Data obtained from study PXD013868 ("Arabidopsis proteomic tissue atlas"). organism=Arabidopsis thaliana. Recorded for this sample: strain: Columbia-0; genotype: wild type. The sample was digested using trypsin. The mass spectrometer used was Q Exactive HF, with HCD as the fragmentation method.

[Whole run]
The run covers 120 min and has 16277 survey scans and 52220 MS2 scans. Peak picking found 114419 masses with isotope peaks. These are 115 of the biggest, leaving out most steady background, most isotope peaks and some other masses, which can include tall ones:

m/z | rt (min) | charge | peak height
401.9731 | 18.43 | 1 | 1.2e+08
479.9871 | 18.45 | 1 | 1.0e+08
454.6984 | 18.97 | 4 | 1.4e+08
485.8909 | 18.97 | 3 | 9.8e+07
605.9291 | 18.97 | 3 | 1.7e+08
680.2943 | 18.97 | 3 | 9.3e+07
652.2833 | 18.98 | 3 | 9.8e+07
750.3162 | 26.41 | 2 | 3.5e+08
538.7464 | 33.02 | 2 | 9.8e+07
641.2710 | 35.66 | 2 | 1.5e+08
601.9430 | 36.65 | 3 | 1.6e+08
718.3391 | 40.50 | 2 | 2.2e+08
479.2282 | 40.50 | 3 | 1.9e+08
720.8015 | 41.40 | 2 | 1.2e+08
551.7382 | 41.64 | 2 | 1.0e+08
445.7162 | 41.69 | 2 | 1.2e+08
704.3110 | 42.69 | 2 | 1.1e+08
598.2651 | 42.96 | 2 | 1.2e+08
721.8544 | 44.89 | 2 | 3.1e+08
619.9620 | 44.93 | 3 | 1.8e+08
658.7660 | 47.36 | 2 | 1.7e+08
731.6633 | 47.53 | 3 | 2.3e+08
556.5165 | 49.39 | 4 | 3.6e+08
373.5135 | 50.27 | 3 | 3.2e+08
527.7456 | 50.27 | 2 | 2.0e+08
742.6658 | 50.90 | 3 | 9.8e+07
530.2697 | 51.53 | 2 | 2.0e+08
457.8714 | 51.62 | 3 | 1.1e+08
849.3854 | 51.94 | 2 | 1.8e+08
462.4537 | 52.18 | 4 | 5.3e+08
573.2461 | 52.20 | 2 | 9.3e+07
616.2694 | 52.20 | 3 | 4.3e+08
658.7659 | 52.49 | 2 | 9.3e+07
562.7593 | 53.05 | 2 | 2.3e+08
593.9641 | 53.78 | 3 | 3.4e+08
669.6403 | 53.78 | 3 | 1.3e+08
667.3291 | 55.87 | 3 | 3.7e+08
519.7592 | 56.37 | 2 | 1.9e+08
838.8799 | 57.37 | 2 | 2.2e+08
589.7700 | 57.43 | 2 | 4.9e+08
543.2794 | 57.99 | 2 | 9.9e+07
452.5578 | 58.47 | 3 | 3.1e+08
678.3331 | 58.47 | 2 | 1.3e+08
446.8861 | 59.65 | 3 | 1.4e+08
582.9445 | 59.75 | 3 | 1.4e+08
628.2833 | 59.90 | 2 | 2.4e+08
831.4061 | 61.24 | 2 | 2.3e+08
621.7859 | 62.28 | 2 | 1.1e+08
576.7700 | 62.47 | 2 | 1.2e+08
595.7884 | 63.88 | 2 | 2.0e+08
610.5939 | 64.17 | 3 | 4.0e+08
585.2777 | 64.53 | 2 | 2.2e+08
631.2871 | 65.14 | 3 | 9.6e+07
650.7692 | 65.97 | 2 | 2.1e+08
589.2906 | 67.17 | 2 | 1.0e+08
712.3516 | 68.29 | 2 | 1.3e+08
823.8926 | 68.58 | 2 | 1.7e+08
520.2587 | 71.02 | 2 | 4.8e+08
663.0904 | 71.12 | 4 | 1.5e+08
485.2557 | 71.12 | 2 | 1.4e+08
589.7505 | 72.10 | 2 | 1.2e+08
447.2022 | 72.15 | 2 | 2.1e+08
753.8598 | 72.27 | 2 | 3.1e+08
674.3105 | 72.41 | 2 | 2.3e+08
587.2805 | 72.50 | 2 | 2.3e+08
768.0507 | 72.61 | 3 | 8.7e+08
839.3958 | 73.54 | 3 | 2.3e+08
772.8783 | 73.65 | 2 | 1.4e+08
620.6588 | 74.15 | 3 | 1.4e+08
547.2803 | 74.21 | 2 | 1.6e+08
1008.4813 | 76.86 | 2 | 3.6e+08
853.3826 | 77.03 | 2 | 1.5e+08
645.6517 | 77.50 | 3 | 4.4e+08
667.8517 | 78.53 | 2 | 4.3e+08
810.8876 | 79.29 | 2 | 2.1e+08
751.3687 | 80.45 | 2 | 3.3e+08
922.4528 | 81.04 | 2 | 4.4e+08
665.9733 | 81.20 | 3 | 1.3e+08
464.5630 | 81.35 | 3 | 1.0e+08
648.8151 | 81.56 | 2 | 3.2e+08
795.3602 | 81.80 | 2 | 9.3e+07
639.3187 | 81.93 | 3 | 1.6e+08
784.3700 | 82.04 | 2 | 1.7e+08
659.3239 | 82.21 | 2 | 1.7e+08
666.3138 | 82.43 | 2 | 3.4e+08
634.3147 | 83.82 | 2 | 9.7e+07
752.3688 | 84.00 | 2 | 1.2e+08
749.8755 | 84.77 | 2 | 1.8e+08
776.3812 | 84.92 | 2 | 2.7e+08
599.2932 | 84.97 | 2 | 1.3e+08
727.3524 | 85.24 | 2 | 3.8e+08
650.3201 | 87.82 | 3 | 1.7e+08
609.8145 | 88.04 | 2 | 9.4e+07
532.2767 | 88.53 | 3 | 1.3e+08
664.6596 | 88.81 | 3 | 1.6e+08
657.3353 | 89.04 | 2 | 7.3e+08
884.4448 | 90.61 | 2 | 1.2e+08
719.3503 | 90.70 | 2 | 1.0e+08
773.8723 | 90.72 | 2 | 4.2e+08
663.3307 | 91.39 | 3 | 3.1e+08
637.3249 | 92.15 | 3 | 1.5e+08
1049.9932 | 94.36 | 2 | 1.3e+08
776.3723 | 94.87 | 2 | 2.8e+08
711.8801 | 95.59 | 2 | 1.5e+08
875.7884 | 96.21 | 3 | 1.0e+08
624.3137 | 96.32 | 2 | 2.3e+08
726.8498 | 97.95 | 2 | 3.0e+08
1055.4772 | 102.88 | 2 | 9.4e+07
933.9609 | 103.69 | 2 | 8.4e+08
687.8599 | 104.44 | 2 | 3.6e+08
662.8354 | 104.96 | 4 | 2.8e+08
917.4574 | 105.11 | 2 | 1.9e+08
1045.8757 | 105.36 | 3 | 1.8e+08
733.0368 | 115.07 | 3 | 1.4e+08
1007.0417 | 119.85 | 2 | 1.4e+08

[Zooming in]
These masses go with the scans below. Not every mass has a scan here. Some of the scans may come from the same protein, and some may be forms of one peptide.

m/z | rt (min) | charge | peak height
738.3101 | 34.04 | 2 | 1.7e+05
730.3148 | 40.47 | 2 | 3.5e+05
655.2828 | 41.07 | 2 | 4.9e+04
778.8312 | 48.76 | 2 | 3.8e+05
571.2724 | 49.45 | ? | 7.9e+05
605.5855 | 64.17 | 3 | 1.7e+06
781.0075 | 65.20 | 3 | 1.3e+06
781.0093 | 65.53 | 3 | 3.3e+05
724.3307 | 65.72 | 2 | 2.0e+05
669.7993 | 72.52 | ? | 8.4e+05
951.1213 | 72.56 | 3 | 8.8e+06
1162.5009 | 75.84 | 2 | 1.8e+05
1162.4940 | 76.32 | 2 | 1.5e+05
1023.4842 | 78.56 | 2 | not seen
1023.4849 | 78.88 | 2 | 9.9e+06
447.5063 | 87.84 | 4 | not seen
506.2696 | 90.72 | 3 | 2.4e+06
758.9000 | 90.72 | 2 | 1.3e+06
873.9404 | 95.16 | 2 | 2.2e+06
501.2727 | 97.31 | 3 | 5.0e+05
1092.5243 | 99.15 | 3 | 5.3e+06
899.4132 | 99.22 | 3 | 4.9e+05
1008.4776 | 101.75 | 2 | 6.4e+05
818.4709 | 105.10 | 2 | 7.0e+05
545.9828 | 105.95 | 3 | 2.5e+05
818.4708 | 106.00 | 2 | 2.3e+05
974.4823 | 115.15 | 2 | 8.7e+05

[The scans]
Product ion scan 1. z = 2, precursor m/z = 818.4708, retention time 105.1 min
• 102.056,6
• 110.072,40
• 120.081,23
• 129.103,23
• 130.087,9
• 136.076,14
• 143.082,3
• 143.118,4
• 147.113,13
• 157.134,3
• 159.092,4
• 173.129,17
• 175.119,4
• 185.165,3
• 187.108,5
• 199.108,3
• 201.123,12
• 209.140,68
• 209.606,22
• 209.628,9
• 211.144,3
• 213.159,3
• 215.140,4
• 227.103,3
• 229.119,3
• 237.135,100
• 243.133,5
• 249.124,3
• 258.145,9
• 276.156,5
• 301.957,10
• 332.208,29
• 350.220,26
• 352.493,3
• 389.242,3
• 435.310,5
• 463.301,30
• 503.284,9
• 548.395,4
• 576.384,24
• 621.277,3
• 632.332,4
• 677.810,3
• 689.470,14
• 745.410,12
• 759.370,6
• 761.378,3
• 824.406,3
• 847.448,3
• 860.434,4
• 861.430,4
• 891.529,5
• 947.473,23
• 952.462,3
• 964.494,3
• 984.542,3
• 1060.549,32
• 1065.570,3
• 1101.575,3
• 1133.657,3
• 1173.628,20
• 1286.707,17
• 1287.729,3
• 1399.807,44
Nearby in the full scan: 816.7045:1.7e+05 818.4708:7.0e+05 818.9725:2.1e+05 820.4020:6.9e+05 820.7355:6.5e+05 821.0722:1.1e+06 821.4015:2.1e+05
Candidate: HVLLLISDLENIEK, 99%
Protein: Protein SIEVE ELEMENT OCCLUSION A (SEOA, Q93XX2)
Fragment ions: 237.135 (b2) | 209.140 (a2) | 1399.807 (y12) | 110.072 (immonium H) | 1060.549 (y9) | 463.301 (b4) | 332.208 (b3-18) | 350.220 (b3) | 576.384 (b5) | 947.473 (y8) | 129.103 (y1-18) | 1173.628 (y10) | 1286.707 (y11) | 173.129 (int IS-28) | 689.470 (b6) | 147.113 (y1) | 201.123 (int IS) | 745.410 (y6) | 130.087 (y1-17) | 503.284 (y4) | 258.145 (y2-18) | 102.056 (immonium E) | 243.133 (int LE) | 276.156 (y2) | 435.310 (a4) | 891.529 (b8) | 215.140 (int LE-28) | 548.395 (a5) | 860.434 (y7) | 632.332 (y5) | 185.165 (int VL-28) | 389.242 (y3) | 229.119 (int DL) | 213.159 (int VL) | 1133.657 (b10)

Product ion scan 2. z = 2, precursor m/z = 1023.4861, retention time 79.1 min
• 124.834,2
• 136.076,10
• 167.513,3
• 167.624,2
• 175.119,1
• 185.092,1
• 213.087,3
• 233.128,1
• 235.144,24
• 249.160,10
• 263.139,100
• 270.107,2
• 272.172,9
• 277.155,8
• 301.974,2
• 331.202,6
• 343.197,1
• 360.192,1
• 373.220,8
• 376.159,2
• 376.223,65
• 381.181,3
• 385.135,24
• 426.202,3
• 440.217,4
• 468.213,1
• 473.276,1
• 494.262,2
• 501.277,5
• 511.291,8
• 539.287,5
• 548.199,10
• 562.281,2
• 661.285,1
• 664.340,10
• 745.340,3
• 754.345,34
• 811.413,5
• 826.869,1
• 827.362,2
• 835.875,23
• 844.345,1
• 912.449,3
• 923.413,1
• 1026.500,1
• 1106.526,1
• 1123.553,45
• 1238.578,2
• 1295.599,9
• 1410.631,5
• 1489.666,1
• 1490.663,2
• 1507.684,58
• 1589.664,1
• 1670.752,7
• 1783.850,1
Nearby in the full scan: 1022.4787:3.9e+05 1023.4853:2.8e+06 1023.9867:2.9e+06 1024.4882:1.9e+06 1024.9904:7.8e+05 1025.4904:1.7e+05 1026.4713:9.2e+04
Candidate: VYIYPDGDPNTFYQTPR, 99%
Protein: hypothetical protein (AT9943_LOCUS17815, A0A7G2F3S8)
Fragment ions: 263.139 (b2) | 376.223 (b3) | 1507.684 (y13) | 1123.553 (y9) | 754.345 (y13(2+)) | 385.135 (int PDGD) | 235.144 (a2) | 835.875 (y14(2+)) | 136.076 (immonium Y) | 249.160 (int YI-28) | 664.340 (y5) | 272.172 (y2) | 1295.599 (y11) | 373.220 (y3) | 277.155 (int YI) | 511.291 (a4) | 1670.752 (y14) | 811.413 (y6) | 1410.631 (y12) | 501.277 (y4) | 539.287 (b4) | 440.217 (int YIY) | 213.087 (int PD) | 745.340 (y13-18(2+)) | 912.449 (y7) | 1238.578 (y10) | 1490.663 (y13-17) | 270.107 (int PDG) | 562.281 (y9(2+)) | 827.362 (y14-17(2+)) | 175.119 (y1) | 1106.526 (y9-17) | 1026.500 (y8) | 1489.666 (y13-18) | 826.869 (y14-18(2+)) | 185.092 (int PD-28) | 923.413 (b8)

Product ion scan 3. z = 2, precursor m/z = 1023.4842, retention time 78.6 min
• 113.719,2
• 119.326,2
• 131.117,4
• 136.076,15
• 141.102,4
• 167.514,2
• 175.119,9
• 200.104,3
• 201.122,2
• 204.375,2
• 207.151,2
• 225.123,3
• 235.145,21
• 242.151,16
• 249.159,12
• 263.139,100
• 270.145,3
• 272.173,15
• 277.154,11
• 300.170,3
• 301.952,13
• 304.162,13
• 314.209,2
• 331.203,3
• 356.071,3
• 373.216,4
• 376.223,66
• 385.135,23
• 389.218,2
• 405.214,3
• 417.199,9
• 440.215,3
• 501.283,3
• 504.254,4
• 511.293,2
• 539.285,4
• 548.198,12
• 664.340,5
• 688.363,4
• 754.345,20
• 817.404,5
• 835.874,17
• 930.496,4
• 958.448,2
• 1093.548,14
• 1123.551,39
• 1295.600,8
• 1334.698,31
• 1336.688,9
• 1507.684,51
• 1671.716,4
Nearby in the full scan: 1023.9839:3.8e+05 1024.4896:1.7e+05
Same precursor as scan 2. The peaks in common include scan 2's y3, y4, y5, y9, y11, y13, y13(2+) and y14(2+).
Candidate: VYIYPDGDPNTFYQTPR, 99%
Protein: hypothetical protein (AT9943_LOCUS17815, A0A7G2F3S8)
Fragment ions: 263.139 (b2) | 376.223 (b3) | 1507.684 (y13) | 1123.551 (y9) | 385.135 (int PDGD) | 235.145 (a2) | 754.345 (y13(2+)) | 835.874 (y14(2+)) | 272.173 (y2) | 136.076 (immonium Y) | 249.159 (int YI-28) | 277.154 (int YI) | 175.119 (y1) | 1295.600 (y11) | 664.340 (y5) | 373.216 (y3) | 539.285 (b4) | 501.283 (y4) | 440.215 (int YIY) | 511.293 (a4)

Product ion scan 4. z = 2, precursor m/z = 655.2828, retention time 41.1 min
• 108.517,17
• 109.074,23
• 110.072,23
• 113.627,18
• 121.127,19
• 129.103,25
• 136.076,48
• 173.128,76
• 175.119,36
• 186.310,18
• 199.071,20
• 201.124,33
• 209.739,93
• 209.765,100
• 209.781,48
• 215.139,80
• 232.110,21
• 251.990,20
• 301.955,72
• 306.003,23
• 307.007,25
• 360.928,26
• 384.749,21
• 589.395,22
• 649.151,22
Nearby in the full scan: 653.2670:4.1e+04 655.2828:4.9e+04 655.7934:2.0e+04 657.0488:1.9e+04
Candidate: KTC[Carbamidomethyl]WFDC[Carbamidomethyl]HR, 30% / none of these, 70%
Protein: F27J15.14 (Q9M9A9), if the peptide is right
Fragment ions: 175.119 (y1) | 110.072 (immonium H)

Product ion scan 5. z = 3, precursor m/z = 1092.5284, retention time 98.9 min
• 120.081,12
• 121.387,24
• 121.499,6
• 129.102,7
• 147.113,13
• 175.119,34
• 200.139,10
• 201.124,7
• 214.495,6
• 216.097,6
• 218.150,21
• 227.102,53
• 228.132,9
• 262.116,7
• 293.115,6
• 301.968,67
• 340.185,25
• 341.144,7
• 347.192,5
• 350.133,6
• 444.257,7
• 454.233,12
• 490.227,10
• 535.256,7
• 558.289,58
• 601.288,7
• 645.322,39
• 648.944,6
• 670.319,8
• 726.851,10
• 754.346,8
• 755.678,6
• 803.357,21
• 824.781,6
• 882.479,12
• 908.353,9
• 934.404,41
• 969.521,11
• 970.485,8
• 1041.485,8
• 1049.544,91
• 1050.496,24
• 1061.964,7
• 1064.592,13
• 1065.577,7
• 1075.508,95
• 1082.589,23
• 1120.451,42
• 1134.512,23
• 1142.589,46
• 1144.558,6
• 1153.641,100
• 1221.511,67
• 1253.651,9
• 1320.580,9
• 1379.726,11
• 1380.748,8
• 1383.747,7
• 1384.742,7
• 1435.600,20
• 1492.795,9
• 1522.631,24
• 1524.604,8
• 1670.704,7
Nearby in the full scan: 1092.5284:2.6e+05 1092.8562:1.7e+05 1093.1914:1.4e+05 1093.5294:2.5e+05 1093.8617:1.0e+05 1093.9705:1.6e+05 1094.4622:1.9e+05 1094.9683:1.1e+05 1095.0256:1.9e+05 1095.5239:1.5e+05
Candidate: LVGFHGTGLSIAPEINFSDVTADC[Carbamidomethyl]ESPNEAK, 99%
Protein: Glycerol-3-phosphate acyltransferase, chloroplastic (ATS1, Q43307)
Fragment ions: 1153.641 (b12) | 1221.511 (y11) | 558.289 (y5) | 227.102 (int PE) | 1120.451 (y10) | 934.404 (y8) | 645.322 (y6) | 340.185 (int PEI) | 1522.631 (y14) | 1082.589 (b11) | 218.150 (y2) | 1435.600 (y13) | 147.113 (y1) | 1064.592 (b11-18) | 882.479 (b9) | 120.081 (immonium F) | 969.521 (b10) | 1379.726 (b14) | 200.139 (y2-18) | 1320.580 (y12) | 228.132 (int IN) | 1492.795 (b15) | 201.124 (y2-17) | 341.144 (int PNE) | 129.102 (y1-18) | 1061.964 (y19(2+)) | 350.133 (int FSD) | 216.097 (int GTG) | 347.192 (y3)

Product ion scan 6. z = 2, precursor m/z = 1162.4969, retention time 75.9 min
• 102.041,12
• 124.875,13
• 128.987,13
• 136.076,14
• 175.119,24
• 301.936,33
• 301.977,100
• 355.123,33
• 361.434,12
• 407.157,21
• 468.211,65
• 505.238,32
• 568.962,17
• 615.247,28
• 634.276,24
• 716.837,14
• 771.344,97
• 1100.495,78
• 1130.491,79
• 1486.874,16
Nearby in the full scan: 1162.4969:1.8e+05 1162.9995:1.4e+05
Candidate: [Gln->pyro-Glu]-QDQIM[Oxidation]SFM[Oxidation]EVSEIHENSER, 90%
Protein: Protein SIEVE ELEMENT OCCLUSION A (SEOA, Q93XX2)
Fragment ions: 771.344 (y6) | 1130.491 (precursor-64(2+)) | 1100.495 (y9) | 468.211 (b4) | 355.123 (b3) | 505.238 (y4) | 615.247 (b5) | 175.119 (y1) | 634.276 (y5)

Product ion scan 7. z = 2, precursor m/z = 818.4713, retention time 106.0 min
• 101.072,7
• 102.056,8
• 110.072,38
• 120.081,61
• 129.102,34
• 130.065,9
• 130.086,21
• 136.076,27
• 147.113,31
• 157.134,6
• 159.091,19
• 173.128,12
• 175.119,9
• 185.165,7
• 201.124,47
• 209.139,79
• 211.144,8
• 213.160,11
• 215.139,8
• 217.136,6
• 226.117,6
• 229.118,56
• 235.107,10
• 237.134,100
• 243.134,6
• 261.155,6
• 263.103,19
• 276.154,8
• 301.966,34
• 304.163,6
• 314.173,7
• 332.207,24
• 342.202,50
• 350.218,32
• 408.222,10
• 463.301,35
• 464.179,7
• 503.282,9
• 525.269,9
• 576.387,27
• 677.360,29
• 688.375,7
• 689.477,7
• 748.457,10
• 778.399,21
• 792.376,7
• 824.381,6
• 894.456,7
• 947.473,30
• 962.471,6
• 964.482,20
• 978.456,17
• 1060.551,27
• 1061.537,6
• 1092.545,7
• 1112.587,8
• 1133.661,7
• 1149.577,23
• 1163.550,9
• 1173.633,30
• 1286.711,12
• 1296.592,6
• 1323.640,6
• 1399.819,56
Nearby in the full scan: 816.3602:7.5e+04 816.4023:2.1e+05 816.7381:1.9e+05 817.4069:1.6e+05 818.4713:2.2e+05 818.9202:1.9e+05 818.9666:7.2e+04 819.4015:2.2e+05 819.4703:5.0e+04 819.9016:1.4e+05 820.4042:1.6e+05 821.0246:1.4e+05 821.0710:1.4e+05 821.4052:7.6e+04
The same precursor as scan 1. Shared peaks include scan 1's y1, y2, y4, y8, y9, y10, y11 and y12.
Candidate: HVLLLISDLENIEK, 99%
Protein: Protein SIEVE ELEMENT OCCLUSION A (SEOA, Q93XX2)
Fragment ions: 237.134 (b2) | 209.139 (a2) | 1399.819 (y12) | 201.124 (int IS) | 110.072 (immonium H) | 463.301 (b4) | 129.102 (y1-18) | 350.218 (b3) | 147.113 (y1) | 1173.633 (y10) | 947.473 (y8) | 1060.551 (y9) | 576.387 (b5) | 332.207 (b3-18) | 130.086 (y1-17) | 1286.711 (y11) | 173.128 (int IS-28) | 213.160 (int VL) | 503.282 (y4) | 276.154 (y2) | 215.139 (int LE-28) | 102.056 (immonium E) | 1133.661 (b10) | 185.165 (int VL-28) | 689.477 (b6) | 243.134 (int LE)
Apparently also in the isolation window: DLLM[Oxidation]GQWTPYLER (2+, m/z 819.41): 175.119 (y1) | 229.118 (b2) | 304.163 (y2) | 342.202 (b3) | 677.360 (y5) | 964.482 (y7) | 1092.545 (y8)

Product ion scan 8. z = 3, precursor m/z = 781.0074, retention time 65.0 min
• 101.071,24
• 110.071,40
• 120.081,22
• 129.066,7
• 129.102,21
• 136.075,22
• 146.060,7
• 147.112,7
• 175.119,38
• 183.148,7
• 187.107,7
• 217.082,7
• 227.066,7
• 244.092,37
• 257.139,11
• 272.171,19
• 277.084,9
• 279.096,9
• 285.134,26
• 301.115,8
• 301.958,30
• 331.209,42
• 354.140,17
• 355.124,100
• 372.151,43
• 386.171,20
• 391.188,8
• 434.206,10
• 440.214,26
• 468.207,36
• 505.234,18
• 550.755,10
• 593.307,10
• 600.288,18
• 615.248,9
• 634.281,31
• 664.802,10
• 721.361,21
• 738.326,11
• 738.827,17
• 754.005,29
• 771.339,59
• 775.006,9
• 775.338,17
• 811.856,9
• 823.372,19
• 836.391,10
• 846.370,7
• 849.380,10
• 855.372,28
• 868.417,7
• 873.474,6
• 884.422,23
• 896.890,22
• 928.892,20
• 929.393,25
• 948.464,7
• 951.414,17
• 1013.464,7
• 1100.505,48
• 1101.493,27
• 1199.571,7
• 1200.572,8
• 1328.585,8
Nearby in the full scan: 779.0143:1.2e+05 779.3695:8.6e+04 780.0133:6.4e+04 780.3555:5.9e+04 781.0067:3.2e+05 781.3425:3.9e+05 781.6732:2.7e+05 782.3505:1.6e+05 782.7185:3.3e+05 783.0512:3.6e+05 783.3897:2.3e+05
Relative to scan 6, this peptide measures about 17.02 Da heavier. Shared peaks include that scan's y1, y4, y5, y6 and y9. Shifted by that mass: that scan's b3 to 372.151.
Candidate: QDQIM[Oxidation]SFM[Oxidation]EVSEIHENSER, 99%
Protein: Protein SIEVE ELEMENT OCCLUSION A (SEOA, Q93XX2)
Fragment ions: 355.124 (b3-17) | 771.339 (y6) | 1100.505 (y9) | 372.151 (b3) | 110.071 (immonium H) | 175.119 (y1) | 244.092 (b2) | 468.207 (b4-17) | 634.281 (y5) | 855.372 (y14(2+)) | 929.393 (y15(2+) isotope) | 101.071 (a1) | 884.422 (y7) | 896.890 (y15-64(2+)) | 120.081 (immonium F) | 928.892 (y15(2+)) | 386.171 (y6(2+)) | 823.372 (y14-64(2+)) | 505.234 (y4) | 600.288 (y10(2+)) | 738.827 (y12(2+) isotope) | 354.140 (b3-18) | 775.338 (precursor-17(3+)) | 738.326 (y12(2+)) | 550.755 (y9(2+)) | 434.206 (y7-17(2+)) | 664.802 (y11(2+)) | 277.084 (int M[Oxidation]E) | 775.006 (precursor-18(3+)) | 615.248 (b5-17) | 811.856 (y13(2+)) | 1200.572 (y10 isotope) | 1328.585 (y11) | 391.188 (y3) | 187.107 (int VS) | 1199.571 (y10) | 227.066 (b2-17) | 217.082 (int SE) | 846.370 (y14-18(2+)) | 1013.464 (y8)

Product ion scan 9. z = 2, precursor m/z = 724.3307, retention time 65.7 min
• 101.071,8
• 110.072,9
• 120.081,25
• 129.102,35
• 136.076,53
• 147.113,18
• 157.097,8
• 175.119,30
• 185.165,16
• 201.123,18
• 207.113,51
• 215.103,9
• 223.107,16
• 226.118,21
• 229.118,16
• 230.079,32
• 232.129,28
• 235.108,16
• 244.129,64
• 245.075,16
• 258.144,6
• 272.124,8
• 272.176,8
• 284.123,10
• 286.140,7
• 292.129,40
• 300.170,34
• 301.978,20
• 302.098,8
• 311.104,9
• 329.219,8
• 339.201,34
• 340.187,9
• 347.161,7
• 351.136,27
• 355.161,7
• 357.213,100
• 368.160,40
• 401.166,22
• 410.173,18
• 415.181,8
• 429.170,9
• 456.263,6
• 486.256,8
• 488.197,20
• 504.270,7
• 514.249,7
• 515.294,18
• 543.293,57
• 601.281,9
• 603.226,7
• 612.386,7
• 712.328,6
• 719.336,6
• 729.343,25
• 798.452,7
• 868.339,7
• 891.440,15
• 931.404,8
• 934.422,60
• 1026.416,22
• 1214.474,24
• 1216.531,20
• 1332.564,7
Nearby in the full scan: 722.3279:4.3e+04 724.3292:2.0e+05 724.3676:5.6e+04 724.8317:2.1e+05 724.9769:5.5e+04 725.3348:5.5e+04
Candidate: N[Deamidated]KDELQSDGLDNV, 95%
Protein: hypothetical protein (AT9943_LOCUS10427, A0A7G2EK30)
Fragment ions: 244.129 (b2) | 232.129 (y2) | 729.343 (b6) | 226.118 (b2-18) | 488.197 (b4) | 1216.531 (b11) | 601.281 (b5) | 215.103 (y2-17) | 931.404 (b8) | 101.071 (immonium Q) | 347.161 (y3)

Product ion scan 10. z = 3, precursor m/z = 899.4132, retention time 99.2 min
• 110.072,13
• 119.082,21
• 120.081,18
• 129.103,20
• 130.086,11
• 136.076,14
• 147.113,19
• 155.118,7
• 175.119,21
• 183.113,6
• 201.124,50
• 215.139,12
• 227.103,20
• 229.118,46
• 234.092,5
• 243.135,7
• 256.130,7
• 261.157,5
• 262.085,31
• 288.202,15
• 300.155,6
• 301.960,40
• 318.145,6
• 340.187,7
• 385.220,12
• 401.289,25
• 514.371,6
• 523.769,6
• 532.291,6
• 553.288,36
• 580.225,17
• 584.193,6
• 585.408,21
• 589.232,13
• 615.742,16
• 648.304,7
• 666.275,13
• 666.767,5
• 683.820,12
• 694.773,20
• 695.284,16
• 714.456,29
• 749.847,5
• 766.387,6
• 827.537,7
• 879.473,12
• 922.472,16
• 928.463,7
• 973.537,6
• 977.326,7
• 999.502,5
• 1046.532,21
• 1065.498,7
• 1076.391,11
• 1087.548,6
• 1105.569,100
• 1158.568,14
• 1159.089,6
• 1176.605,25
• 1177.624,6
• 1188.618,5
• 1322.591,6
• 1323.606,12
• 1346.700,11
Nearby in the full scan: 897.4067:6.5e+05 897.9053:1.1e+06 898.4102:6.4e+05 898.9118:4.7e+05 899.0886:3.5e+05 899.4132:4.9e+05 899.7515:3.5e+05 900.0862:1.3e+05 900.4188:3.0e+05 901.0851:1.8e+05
Candidate: TC[Carbamidomethyl]FEM[Oxidation]YEVTATGLAPEIAYFHTK selected as M+1, 90%
Protein: Mannosyl-oligosaccharide 1,2-alpha-mannosidase MNS3 (MNS3, Q93Y37)
Fragment ions: 1105.569 (y9) | 553.288 (y9(2+)) | 262.085 (b2) | 1176.605 (y10) | 129.103 (y1-18) | 147.113 (y1) | 120.081 (immonium F) | 136.076 (immonium Y) | 110.072 (immonium H) | 879.473 (y7) | 385.220 (y3) | 130.086 (y1-17) | 1346.700 (y12) | 340.187 (int PEI) | 766.387 (y6) | 1087.548 (y9-18) | 532.291 (y4) | 234.092 (a2)

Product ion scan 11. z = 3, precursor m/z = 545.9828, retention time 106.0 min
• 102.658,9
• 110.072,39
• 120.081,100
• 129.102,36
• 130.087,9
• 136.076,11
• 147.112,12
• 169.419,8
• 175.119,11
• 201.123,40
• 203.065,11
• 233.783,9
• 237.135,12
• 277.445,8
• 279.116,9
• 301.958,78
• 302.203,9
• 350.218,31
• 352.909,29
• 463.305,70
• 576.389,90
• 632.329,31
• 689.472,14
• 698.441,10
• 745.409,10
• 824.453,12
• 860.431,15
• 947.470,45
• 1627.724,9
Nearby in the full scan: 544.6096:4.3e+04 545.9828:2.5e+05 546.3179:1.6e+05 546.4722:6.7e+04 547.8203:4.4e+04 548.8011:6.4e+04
Same neutral mass as scan 1, in a different charge state. Recurring here: scan 1's b4, b5, b6, y1, y5, y6, y7 and y8.
Candidate: HVLLLISDLENIEK, 99%
Protein: Protein SIEVE ELEMENT OCCLUSION A (SEOA, Q93XX2)
Fragment ions: 576.389 (b5) | 463.305 (b4) | 947.470 (y8) | 201.123 (int IS) | 110.072 (immonium H) | 129.102 (y1-18) | 632.329 (y5) | 350.218 (b3) | 860.431 (y7) | 689.472 (b6) | 237.135 (b2) | 147.112 (y1) | 203.065 (int SD) | 745.409 (y6) | 130.087 (y1-17)

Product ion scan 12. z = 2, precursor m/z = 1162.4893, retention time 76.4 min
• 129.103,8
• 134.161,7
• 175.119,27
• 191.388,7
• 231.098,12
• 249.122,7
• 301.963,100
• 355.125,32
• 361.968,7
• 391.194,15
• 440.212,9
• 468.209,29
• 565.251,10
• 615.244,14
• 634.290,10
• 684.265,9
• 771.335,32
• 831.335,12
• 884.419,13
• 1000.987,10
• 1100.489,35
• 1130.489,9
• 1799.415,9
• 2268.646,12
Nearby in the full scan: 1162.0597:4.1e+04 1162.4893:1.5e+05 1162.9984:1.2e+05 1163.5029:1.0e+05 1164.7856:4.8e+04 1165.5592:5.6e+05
The same precursor as scan 6. Shared peaks include scan 6's b3, b4, b5, y1, y6 and y9.
Candidate: [Gln->pyro-Glu]-QDQIM[Oxidation]SFM[Oxidation]EVSEIHENSER, 99%
Protein: Protein SIEVE ELEMENT OCCLUSION A (SEOA, Q93XX2)
Fragment ions: 1100.489 (y9) | 355.125 (b3) | 771.335 (y6) | 468.209 (b4) | 175.119 (y1) | 391.194 (y3) | 615.244 (b5) | 884.419 (y7) | 831.335 (b7-18) | 440.212 (a4) | 1130.489 (precursor-64(2+)) | 684.265 (b6-18)

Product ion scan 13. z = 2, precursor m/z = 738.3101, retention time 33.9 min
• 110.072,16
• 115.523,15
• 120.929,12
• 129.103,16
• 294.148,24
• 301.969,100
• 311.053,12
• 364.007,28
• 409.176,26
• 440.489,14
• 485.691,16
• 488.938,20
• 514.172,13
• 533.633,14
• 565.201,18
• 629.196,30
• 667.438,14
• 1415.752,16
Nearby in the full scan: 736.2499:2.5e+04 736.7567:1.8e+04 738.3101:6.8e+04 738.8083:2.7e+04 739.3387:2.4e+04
Candidate: HM[Oxidation]NDDPELVDM[Oxidation]K, 90%
Protein: Glycerol-3-phosphate acyltransferase, chloroplastic (ATS1, Q43307)
Fragment ions: 629.196 (b5) | 409.176 (y3) | 294.148 (y2) | 565.201 (b5-64) | 110.072 (immonium H) | 129.103 (y1-18) | 514.172 (b4)

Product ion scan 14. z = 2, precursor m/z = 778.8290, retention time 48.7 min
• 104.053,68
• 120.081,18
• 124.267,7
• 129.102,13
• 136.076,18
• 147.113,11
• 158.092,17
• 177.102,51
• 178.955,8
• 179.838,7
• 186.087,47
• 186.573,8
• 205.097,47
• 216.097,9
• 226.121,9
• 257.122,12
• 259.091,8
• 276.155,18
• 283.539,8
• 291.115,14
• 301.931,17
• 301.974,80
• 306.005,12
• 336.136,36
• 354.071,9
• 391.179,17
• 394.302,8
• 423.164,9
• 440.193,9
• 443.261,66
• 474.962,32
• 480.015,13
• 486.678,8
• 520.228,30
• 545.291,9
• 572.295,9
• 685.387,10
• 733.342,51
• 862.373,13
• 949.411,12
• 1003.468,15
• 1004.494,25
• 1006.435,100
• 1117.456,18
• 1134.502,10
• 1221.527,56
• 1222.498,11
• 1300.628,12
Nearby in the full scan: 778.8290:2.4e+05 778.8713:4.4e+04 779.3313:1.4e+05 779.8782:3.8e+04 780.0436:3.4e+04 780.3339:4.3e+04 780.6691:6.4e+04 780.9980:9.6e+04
Candidate: GFMSQGSEGGVEDEK, 99%
Protein: Transmembrane protein (At2g23940, A0A5S9X0K8)
Fragment ions: 1006.435 (y10) | 104.053 (immonium M) | 1221.527 (y12) | 733.342 (y7) | 177.102 (a2) | 186.087 (int QG) | 205.097 (b2) | 336.136 (b3) | 520.228 (y4) | 120.081 (immonium F) | 1117.456 (y11-17) | 276.155 (y2) | 158.092 (int QG-28) | 391.179 (y3) | 862.373 (y8) | 129.102 (y1-18) | 949.411 (y9) | 147.113 (y1) | 1134.502 (y11) | 423.164 (b4) | 216.097 (int SQ)

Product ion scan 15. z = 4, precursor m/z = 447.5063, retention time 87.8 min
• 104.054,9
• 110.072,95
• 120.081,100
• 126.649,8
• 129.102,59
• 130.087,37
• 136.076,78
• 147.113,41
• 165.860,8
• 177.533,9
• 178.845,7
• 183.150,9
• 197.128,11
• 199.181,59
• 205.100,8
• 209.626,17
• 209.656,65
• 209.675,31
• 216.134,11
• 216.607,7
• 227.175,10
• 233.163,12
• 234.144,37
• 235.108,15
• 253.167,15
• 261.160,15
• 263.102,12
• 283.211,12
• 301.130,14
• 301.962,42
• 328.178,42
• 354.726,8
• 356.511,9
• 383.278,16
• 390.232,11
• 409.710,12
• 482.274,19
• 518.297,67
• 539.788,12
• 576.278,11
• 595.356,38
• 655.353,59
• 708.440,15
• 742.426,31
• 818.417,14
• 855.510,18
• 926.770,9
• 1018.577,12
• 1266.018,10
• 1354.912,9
Candidate: LLRPIDFLYHGAGVSK selected as M+1, 98%
Protein: Protein SIEVE ELEMENT OCCLUSION A (SEOA, Q93XX2)
Fragment ions: 120.081 (immonium F) | 110.072 (immonium H) | 136.076 (immonium Y) | 518.297 (y6) | 199.181 (a2) | 129.102 (y1-18) | 655.353 (y7) | 328.178 (y7(2+)) | 147.113 (y1) | 234.144 (y2) | 130.087 (y1-17) | 482.274 (int RPID) | 855.510 (b7) | 383.278 (b3) | 708.440 (b6) | 261.160 (int FL) | 235.108 (int DF-28) | 818.417 (y8) | 301.130 (int YH) | 539.788 (y10(2+)) | 409.710 (y8(2+)) | 263.102 (int DF) | 216.134 (y2-18) | 390.232 (y4) | 227.175 (b2) | 354.726 (b6(2+))

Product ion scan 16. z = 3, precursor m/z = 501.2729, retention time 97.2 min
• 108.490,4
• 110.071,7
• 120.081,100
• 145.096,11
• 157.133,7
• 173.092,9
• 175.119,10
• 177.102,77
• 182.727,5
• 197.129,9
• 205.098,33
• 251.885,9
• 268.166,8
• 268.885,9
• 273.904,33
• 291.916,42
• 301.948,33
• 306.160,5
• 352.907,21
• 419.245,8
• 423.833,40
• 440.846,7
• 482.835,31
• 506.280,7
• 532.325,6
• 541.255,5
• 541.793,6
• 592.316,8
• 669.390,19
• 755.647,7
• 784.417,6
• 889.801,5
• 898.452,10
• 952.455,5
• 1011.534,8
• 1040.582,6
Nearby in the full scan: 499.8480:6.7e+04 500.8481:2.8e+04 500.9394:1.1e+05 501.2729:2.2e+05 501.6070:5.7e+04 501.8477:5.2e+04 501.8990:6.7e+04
Candidate: GFLTALNDHLLMR selected as M+1, 99%
Protein: Protein SIEVE ELEMENT OCCLUSION A (SEOA, Q93XX2)
Fragment ions: 120.081 (immonium F) | 177.102 (a2) | 205.098 (b2) | 669.390 (y5) | 145.096 (int TA-28) | 898.452 (y7) | 175.119 (y1) | 173.092 (int TA) | 592.316 (y10(2+)) | 419.245 (y3) | 1011.534 (y8) | 110.071 (immonium H) | 506.280 (y8(2+)) | 541.793 (b10(2+)) | 784.417 (y6) | 532.325 (y4) | 952.455 (b9-17) | 306.160 (y2)

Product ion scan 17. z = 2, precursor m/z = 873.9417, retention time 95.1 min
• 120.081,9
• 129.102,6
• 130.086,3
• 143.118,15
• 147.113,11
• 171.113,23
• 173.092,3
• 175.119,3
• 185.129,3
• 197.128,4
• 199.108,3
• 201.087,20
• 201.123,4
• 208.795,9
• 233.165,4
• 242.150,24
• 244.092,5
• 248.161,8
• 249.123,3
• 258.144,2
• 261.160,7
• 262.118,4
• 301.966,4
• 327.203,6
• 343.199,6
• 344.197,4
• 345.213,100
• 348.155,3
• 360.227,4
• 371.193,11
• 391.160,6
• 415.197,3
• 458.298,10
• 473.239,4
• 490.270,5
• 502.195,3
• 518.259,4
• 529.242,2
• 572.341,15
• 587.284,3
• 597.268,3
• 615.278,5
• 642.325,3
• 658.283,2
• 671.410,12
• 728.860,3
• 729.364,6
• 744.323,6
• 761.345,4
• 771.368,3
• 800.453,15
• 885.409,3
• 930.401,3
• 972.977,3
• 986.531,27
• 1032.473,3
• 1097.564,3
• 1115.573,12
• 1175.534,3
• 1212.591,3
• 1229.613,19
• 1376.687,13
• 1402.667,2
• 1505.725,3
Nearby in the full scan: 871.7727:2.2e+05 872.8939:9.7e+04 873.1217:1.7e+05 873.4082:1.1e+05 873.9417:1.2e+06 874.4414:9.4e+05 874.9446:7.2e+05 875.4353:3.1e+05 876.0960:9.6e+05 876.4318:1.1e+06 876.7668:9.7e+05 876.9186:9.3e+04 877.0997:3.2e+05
Candidate: GLAEFNEWEVNIPTK, 99%
Protein: Protein SIEVE ELEMENT OCCLUSION A (SEOA, Q93XX2)
Fragment ions: 345.213 (y3) | 986.531 (y8) | 242.150 (b3) | 171.113 (b2) | 201.087 (int AE) | 1229.613 (y10) | 800.453 (y7) | 143.118 (a2) | 572.341 (y5) | 1376.687 (y11) | 1115.573 (y9) | 671.410 (y6) | 147.113 (y1) | 371.193 (b4) | 458.298 (y4) | 120.081 (immonium F) | 248.161 (y2) | 327.203 (y3-18) | 129.102 (y1-18) | 744.323 (b7-17) | 391.160 (int EFN) | 343.199 (a4) | 490.270 (a5) | 244.092 (int NE) | 615.278 (b6-17) | 761.345 (b7) | 262.118 (int FN) | 518.259 (b5) | 199.108 (int PT) | 173.092 (int AE-28) | 348.155 (int AEF) | 1505.725 (y12) | 130.086 (y1-17) | 930.401 (b8-17) | 1097.564 (y9-18) | 185.129 (int LA) | 1175.534 (b10) | 1212.591 (y10-17) | 415.197 (int WEV) | 529.242 (int WEVN) | 1402.667 (b12)

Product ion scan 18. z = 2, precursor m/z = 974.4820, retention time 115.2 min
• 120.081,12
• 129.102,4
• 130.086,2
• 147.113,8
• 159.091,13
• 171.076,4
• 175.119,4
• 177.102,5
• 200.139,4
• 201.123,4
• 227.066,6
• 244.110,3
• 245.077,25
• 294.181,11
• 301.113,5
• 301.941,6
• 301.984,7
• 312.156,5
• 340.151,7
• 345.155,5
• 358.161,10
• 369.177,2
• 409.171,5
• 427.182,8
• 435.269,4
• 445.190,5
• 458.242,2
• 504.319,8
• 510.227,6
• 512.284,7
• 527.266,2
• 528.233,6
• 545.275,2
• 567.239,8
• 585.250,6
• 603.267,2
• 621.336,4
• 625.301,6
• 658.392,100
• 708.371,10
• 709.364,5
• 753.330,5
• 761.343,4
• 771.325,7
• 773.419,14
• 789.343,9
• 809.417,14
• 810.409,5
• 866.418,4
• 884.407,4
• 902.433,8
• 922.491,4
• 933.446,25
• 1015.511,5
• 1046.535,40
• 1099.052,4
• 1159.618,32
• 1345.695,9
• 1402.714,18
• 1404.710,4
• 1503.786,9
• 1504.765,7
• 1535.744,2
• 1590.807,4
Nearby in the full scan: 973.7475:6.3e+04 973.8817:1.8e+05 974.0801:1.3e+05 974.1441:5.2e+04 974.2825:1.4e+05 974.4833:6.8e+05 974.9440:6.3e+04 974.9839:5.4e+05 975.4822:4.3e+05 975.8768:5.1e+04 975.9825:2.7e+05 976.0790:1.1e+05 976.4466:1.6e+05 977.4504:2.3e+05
Candidate: EDLSTGWLLC[Carbamidomethyl]DPGPLFK, 99%
Protein: Phosphatidate cytidylyltransferase 2 (CDS2, O49639)
Fragment ions: 658.392 (y6) | 1046.535 (y9) | 1159.618 (y10) | 245.077 (b2) | 933.446 (y8) | 1402.714 (y12) | 773.419 (y7) | 159.091 (immonium W) | 120.081 (immonium F) | 294.181 (y2) | 358.161 (b3) | 789.343 (b7) | 1345.695 (y11) | 504.319 (y4) | 427.182 (b4-18) | 902.433 (b8) | 147.113 (y1) | 340.151 (b3-18) | 771.325 (b7-18) | 512.284 (int PGPLF) | 528.233 (b5-18) | 585.250 (b6-18) | 227.066 (b2-18) | 345.155 (int TGW) | 445.190 (b4) | 1015.511 (b9) | 884.407 (b8-18) | 761.343 (a7) | 129.102 (y1-18) | 1590.807 (y14) | 201.123 (int LS) | 244.110 (int GW) | 458.242 (int TGWL) | 603.267 (b6) | 130.086 (y1-17)

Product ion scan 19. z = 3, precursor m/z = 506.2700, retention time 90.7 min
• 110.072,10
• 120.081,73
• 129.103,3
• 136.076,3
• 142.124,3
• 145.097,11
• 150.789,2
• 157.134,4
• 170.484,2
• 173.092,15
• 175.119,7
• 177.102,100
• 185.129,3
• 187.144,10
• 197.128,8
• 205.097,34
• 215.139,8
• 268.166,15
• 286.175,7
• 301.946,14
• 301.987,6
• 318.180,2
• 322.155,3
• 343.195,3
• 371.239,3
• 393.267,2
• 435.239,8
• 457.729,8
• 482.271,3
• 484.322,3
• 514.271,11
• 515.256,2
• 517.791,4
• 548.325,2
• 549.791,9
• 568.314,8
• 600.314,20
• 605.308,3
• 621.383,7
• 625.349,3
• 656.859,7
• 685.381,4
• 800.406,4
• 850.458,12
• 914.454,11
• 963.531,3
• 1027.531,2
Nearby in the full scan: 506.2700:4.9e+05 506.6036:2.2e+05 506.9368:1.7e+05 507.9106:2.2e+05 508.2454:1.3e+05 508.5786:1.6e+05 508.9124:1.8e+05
Candidate: GFLTALNDHLLM[Oxidation]R, 99%
Protein: Protein SIEVE ELEMENT OCCLUSION A (SEOA, Q93XX2)
Fragment ions: 177.102 (a2) | 120.081 (immonium F) | 205.097 (b2) | 600.314 (y10(2+)) | 173.092 (int TA) | 268.166 (int LTA-18) | 850.458 (y7-64) | 914.454 (y7) | 145.097 (int TA-28) | 514.271 (y8(2+)) | 110.072 (immonium H) | 187.144 (int LT-28) | 549.791 (y9(2+)) | 568.314 (y10-64(2+)) | 457.729 (y7(2+)) | 197.128 (int LT-18) | 435.239 (y3) | 215.139 (int LT) | 286.175 (int LTA) | 621.383 (y5-64) | 175.119 (y1) | 656.859 (y11(2+)) | 685.381 (y5) | 800.406 (y6) | 157.134 (int AL-28) | 517.791 (y9-64(2+)) | 484.322 (y4-64) | 322.155 (y2) | 343.195 (y5(2+)) | 963.531 (y8-64) | 482.271 (y8-64(2+)) | 371.239 (y3-64) | 185.129 (int AL) | 318.180 (b3) | 548.325 (y4) | 1027.531 (y8)

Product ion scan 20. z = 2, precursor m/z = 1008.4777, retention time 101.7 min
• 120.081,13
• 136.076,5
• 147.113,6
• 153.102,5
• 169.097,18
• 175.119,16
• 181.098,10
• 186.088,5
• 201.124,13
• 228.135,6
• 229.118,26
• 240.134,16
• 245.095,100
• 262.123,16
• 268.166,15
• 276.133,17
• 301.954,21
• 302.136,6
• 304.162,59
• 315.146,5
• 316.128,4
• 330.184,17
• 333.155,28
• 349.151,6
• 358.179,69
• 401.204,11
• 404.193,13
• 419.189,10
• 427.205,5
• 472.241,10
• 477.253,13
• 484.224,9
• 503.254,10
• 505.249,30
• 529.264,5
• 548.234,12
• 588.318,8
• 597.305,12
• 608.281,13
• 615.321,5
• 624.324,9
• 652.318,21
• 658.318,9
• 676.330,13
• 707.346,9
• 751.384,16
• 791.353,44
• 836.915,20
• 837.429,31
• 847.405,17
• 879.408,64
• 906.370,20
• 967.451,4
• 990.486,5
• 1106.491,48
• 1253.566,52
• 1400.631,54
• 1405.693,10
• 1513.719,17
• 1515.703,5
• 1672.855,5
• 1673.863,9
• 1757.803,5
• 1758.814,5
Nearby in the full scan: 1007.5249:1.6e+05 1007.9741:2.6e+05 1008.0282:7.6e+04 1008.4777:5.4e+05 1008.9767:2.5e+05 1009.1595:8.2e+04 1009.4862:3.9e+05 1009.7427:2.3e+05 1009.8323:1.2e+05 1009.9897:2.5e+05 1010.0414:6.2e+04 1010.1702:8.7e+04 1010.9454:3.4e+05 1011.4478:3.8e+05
Candidate: GSIPM[Oxidation]IFFVTDGSVEDER selected as M+1, 98%
Protein: hypothetical protein (AT9943_LOCUS1658, A0A7G2DWH1)
Fragment ions: 358.179 (int IPM[Oxidation]) | 879.408 (y15(2+)) | 304.162 (y2) | 1400.631 (y12) | 1253.566 (y11) | 1106.491 (y10) | 791.353 (y7) | 505.249 (int PM[Oxidation]IF) | 652.318 (int PM[Oxidation]IFF) | 847.405 (y15-64(2+)) | 1513.719 (y13) | 175.119 (y1) | 751.384 (int PM[Oxidation]IFFV) | 240.134 (b3-18) | 120.081 (immonium F) | 597.305 (b6-18) | 548.234 (y4) | 419.189 (y3) | 484.224 (b5-18) | 1758.814 (y15 isotope) | 1757.803 (y15) | 615.321 (b6)

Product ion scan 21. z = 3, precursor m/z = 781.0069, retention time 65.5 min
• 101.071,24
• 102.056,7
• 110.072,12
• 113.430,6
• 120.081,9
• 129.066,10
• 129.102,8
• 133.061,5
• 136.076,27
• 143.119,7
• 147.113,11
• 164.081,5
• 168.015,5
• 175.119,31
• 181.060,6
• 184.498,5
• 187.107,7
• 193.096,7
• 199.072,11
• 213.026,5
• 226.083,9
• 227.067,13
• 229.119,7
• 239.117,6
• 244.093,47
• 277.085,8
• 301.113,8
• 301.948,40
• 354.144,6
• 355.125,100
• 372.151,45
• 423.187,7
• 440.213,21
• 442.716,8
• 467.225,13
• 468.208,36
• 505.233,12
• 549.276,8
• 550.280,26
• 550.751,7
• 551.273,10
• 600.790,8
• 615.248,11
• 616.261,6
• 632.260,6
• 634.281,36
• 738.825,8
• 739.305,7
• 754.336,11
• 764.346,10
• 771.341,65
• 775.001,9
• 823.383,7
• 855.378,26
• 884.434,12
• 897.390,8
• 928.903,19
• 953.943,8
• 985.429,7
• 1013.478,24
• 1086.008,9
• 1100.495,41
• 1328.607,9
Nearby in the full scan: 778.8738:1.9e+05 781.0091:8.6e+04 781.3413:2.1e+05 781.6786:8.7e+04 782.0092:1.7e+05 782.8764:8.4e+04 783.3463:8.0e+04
The same precursor as scan 8. Recurring here: that scan's y6, y7, y8, y9, y9(2+), y11, y14(2+) and y15(2+).
Candidate: QDQIM[Oxidation]SFM[Oxidation]EVSEIHENSER, 99%
Protein: Protein SIEVE ELEMENT OCCLUSION A (SEOA, Q93XX2)
Fragment ions: 355.125 (b3-17) | 771.341 (y6) | 244.093 (b2) | 372.151 (b3) | 1100.495 (y9) | 468.208 (b4-17) | 634.281 (y5) | 175.119 (y1) | 855.378 (y14(2+)) | 101.071 (a1) | 1013.478 (y8) | 928.903 (y15(2+)) | 467.225 (b4-18) | 227.067 (b2-17) | 110.072 (immonium H) | 505.233 (y4) | 884.434 (y7) | 615.248 (b5-17) | 120.081 (immonium F) | 1328.607 (y11) | 775.001 (precursor-18(3+)) | 226.083 (b2-18) | 277.085 (int M[Oxidation]E) | 442.716 (y7(2+)) | 985.429 (y16(2+)) | 229.119 (int EV) | 187.107 (int VS) | 550.751 (y9(2+)) | 102.056 (immonium E) | 632.260 (b5) | 616.261 (y5-18) | 354.144 (b3-18)

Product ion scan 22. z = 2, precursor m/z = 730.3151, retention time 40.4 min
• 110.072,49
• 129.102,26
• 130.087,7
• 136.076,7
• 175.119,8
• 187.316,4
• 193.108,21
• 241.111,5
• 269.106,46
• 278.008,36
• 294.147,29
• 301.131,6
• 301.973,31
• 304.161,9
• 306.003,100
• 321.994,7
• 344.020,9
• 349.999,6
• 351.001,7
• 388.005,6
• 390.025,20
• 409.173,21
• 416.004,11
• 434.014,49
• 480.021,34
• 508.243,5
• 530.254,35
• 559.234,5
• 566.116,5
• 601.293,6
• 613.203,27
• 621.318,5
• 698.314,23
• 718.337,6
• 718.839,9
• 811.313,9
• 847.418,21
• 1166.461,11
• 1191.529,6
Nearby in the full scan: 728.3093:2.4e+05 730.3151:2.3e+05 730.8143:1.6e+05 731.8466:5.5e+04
Against scan 13, the neutral mass is about 15.99 Da lighter. The peaks in common include scan 13's y2 and y3. Moved by the same mass: that scan's b5 to 613.203.
Candidate: HMNDDPELVDM[Oxidation]K, 99%
Protein: Glycerol-3-phosphate acyltransferase, chloroplastic (ATS1, Q43307)
Fragment ions: 110.072 (immonium H) | 269.106 (b2) | 294.147 (y2) | 613.203 (b5) | 129.102 (y1-18) | 698.314 (precursor-64(2+)) | 847.418 (y7) | 409.173 (y3) | 1166.461 (b10) | 130.087 (y1-17) | 1191.529 (y10) | 241.111 (a2) | 508.243 (y4) | 621.318 (y5)

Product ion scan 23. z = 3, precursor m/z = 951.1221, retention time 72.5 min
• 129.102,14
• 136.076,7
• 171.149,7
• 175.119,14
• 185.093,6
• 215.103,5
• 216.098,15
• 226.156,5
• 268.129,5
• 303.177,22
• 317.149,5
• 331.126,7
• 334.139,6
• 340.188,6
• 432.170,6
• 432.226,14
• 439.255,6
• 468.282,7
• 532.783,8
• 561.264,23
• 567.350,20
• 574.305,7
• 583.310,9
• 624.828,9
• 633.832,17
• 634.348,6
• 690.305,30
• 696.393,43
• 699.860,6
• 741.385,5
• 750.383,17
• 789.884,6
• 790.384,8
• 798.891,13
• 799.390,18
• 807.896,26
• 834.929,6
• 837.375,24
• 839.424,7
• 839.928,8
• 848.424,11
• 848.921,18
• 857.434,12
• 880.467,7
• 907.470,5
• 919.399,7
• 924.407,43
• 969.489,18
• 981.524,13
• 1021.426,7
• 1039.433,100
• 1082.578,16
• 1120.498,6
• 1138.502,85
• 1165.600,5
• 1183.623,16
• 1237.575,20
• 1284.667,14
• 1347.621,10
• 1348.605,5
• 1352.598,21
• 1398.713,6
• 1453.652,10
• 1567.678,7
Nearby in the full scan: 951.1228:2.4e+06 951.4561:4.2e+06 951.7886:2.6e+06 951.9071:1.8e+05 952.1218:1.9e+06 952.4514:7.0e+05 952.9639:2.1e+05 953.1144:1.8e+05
Candidate: KPLEVEPSTTTTNTDVVDSFEEEQR, 99%
Protein: Protein NRT1/ PTR FAMILY 2.10 (NPF2.10, Q944G5)
Fragment ions: 1039.433 (y8) | 1138.502 (y9) | 924.407 (y7) | 696.393 (b6) | 690.305 (y5) | 807.896 (b15(2+)) | 837.375 (y6) | 561.264 (y4) | 303.177 (y2) | 1352.598 (y11) | 567.350 (b5) | 1237.575 (y10) | 848.921 (b16-17(2+)) | 799.390 (b15-17(2+)) | 750.383 (b14(2+)) | 633.832 (b12-18(2+)) | 1183.623 (b11) | 1082.578 (b10) | 216.098 (int TN) | 175.119 (y1) | 1284.667 (b12) | 798.891 (b15-18(2+)) | 981.524 (b9) | 857.434 (b16(2+)) | 848.424 (b16-18(2+)) | 1453.652 (y12) | 583.310 (b11-18(2+)) | 532.783 (b10-18(2+)) | 468.282 (b4) | 1021.426 (y8-18) | 1567.678 (y13) | 331.126 (int NTD) | 439.255 (int PLEV) | 432.170 (int TNTD) | 340.188 (b6-17(2+)) | 699.860 (b13(2+)) | 1398.713 (b13) | 185.093 (int PS) | 1120.498 (y9-18) | 226.156 (b2) | 1165.600 (b11-18) | 741.385 (b14-18(2+)) | 215.103 (int DV)

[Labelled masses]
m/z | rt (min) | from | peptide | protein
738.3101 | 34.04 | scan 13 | HM[Oxidation]NDDPELVDM[Oxidation]K | ATS1
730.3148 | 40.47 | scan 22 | HMNDDPELVDM[Oxidation]K | ATS1
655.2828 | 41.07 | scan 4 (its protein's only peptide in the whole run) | KTC[Carbamidomethyl]WFDC[Carbamidomethyl]HR (only a guess) | F27J15.14 (Q9M9A9), if the peptide is right (rests on one peptide)
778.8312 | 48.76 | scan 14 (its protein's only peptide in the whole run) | GFMSQGSEGGVEDEK | Transmembrane protein (A0A5S9X0K8) (rests on one peptide)
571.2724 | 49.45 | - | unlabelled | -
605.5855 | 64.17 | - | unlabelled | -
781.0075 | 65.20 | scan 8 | QDQIM[Oxidation]SFM[Oxidation]EVSEIHENSER | SEOA
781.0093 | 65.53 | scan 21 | QDQIM[Oxidation]SFM[Oxidation]EVSEIHENSER | SEOA
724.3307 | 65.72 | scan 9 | N[Deamidated]KDELQSDGLDNV | hypothetical protein (A0A7G2EK30)
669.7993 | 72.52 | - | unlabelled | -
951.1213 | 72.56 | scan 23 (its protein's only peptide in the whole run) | KPLEVEPSTTTTNTDVVDSFEEEQR | NPF2.10 (rests on one peptide)
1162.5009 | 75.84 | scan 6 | [Gln->pyro-Glu]-QDQIM[Oxidation]SFM[Oxidation]EVSEIHENSER | SEOA
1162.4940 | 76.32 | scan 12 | [Gln->pyro-Glu]-QDQIM[Oxidation]SFM[Oxidation]EVSEIHENSER | SEOA
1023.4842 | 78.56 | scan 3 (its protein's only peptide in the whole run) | VYIYPDGDPNTFYQTPR | hypothetical protein (A0A7G2F3S8) (rests on one peptide)
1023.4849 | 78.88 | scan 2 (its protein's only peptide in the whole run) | VYIYPDGDPNTFYQTPR | hypothetical protein (A0A7G2F3S8) (rests on one peptide)
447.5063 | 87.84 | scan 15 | LLRPIDFLYHGAGVSK selected as M+1 | SEOA
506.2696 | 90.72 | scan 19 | GFLTALNDHLLM[Oxidation]R | SEOA
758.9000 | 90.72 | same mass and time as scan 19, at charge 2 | GFLTALNDHLLM[Oxidation]R | SEOA
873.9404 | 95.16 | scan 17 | GLAEFNEWEVNIPTK | SEOA
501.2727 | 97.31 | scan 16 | GFLTALNDHLLMR selected as M+1 | SEOA
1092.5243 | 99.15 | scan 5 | LVGFHGTGLSIAPEINFSDVTADC[Carbamidomethyl]ESPNEAK | ATS1
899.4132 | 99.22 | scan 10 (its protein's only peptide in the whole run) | TC[Carbamidomethyl]FEM[Oxidation]YEVTATGLAPEIAYFHTK selected as M+1 | MNS3 (rests on one peptide)
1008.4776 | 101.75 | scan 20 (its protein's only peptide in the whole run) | GSIPM[Oxidation]IFFVTDGSVEDER selected as M+1 | hypothetical protein (A0A7G2DWH1) (rests on one peptide)
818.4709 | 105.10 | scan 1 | HVLLLISDLENIEK | SEOA
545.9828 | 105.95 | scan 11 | HVLLLISDLENIEK | SEOA
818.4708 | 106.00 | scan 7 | HVLLLISDLENIEK | SEOA
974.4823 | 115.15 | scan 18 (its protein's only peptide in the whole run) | EDLSTGWLLC[Carbamidomethyl]DPGPLFK | CDS2 (rests on one peptide)

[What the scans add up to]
- Scans 1, 6, 7, 8, 11, 12, 15, 16, 17, 19 and 21: 5 peptides of Protein SIEVE ELEMENT OCCLUSION A (SEOA, Q93XX2). These scans cover residues 366-384, 434-449, 461-474 and 753-780 of its 822 residues.
- Scans 5, 13 and 22: 2 peptides of Glycerol-3-phosphate acyltransferase, chloroplastic (ATS1, Q43307). These scans cover residues 284-295 and 387-417 of its 459 residues.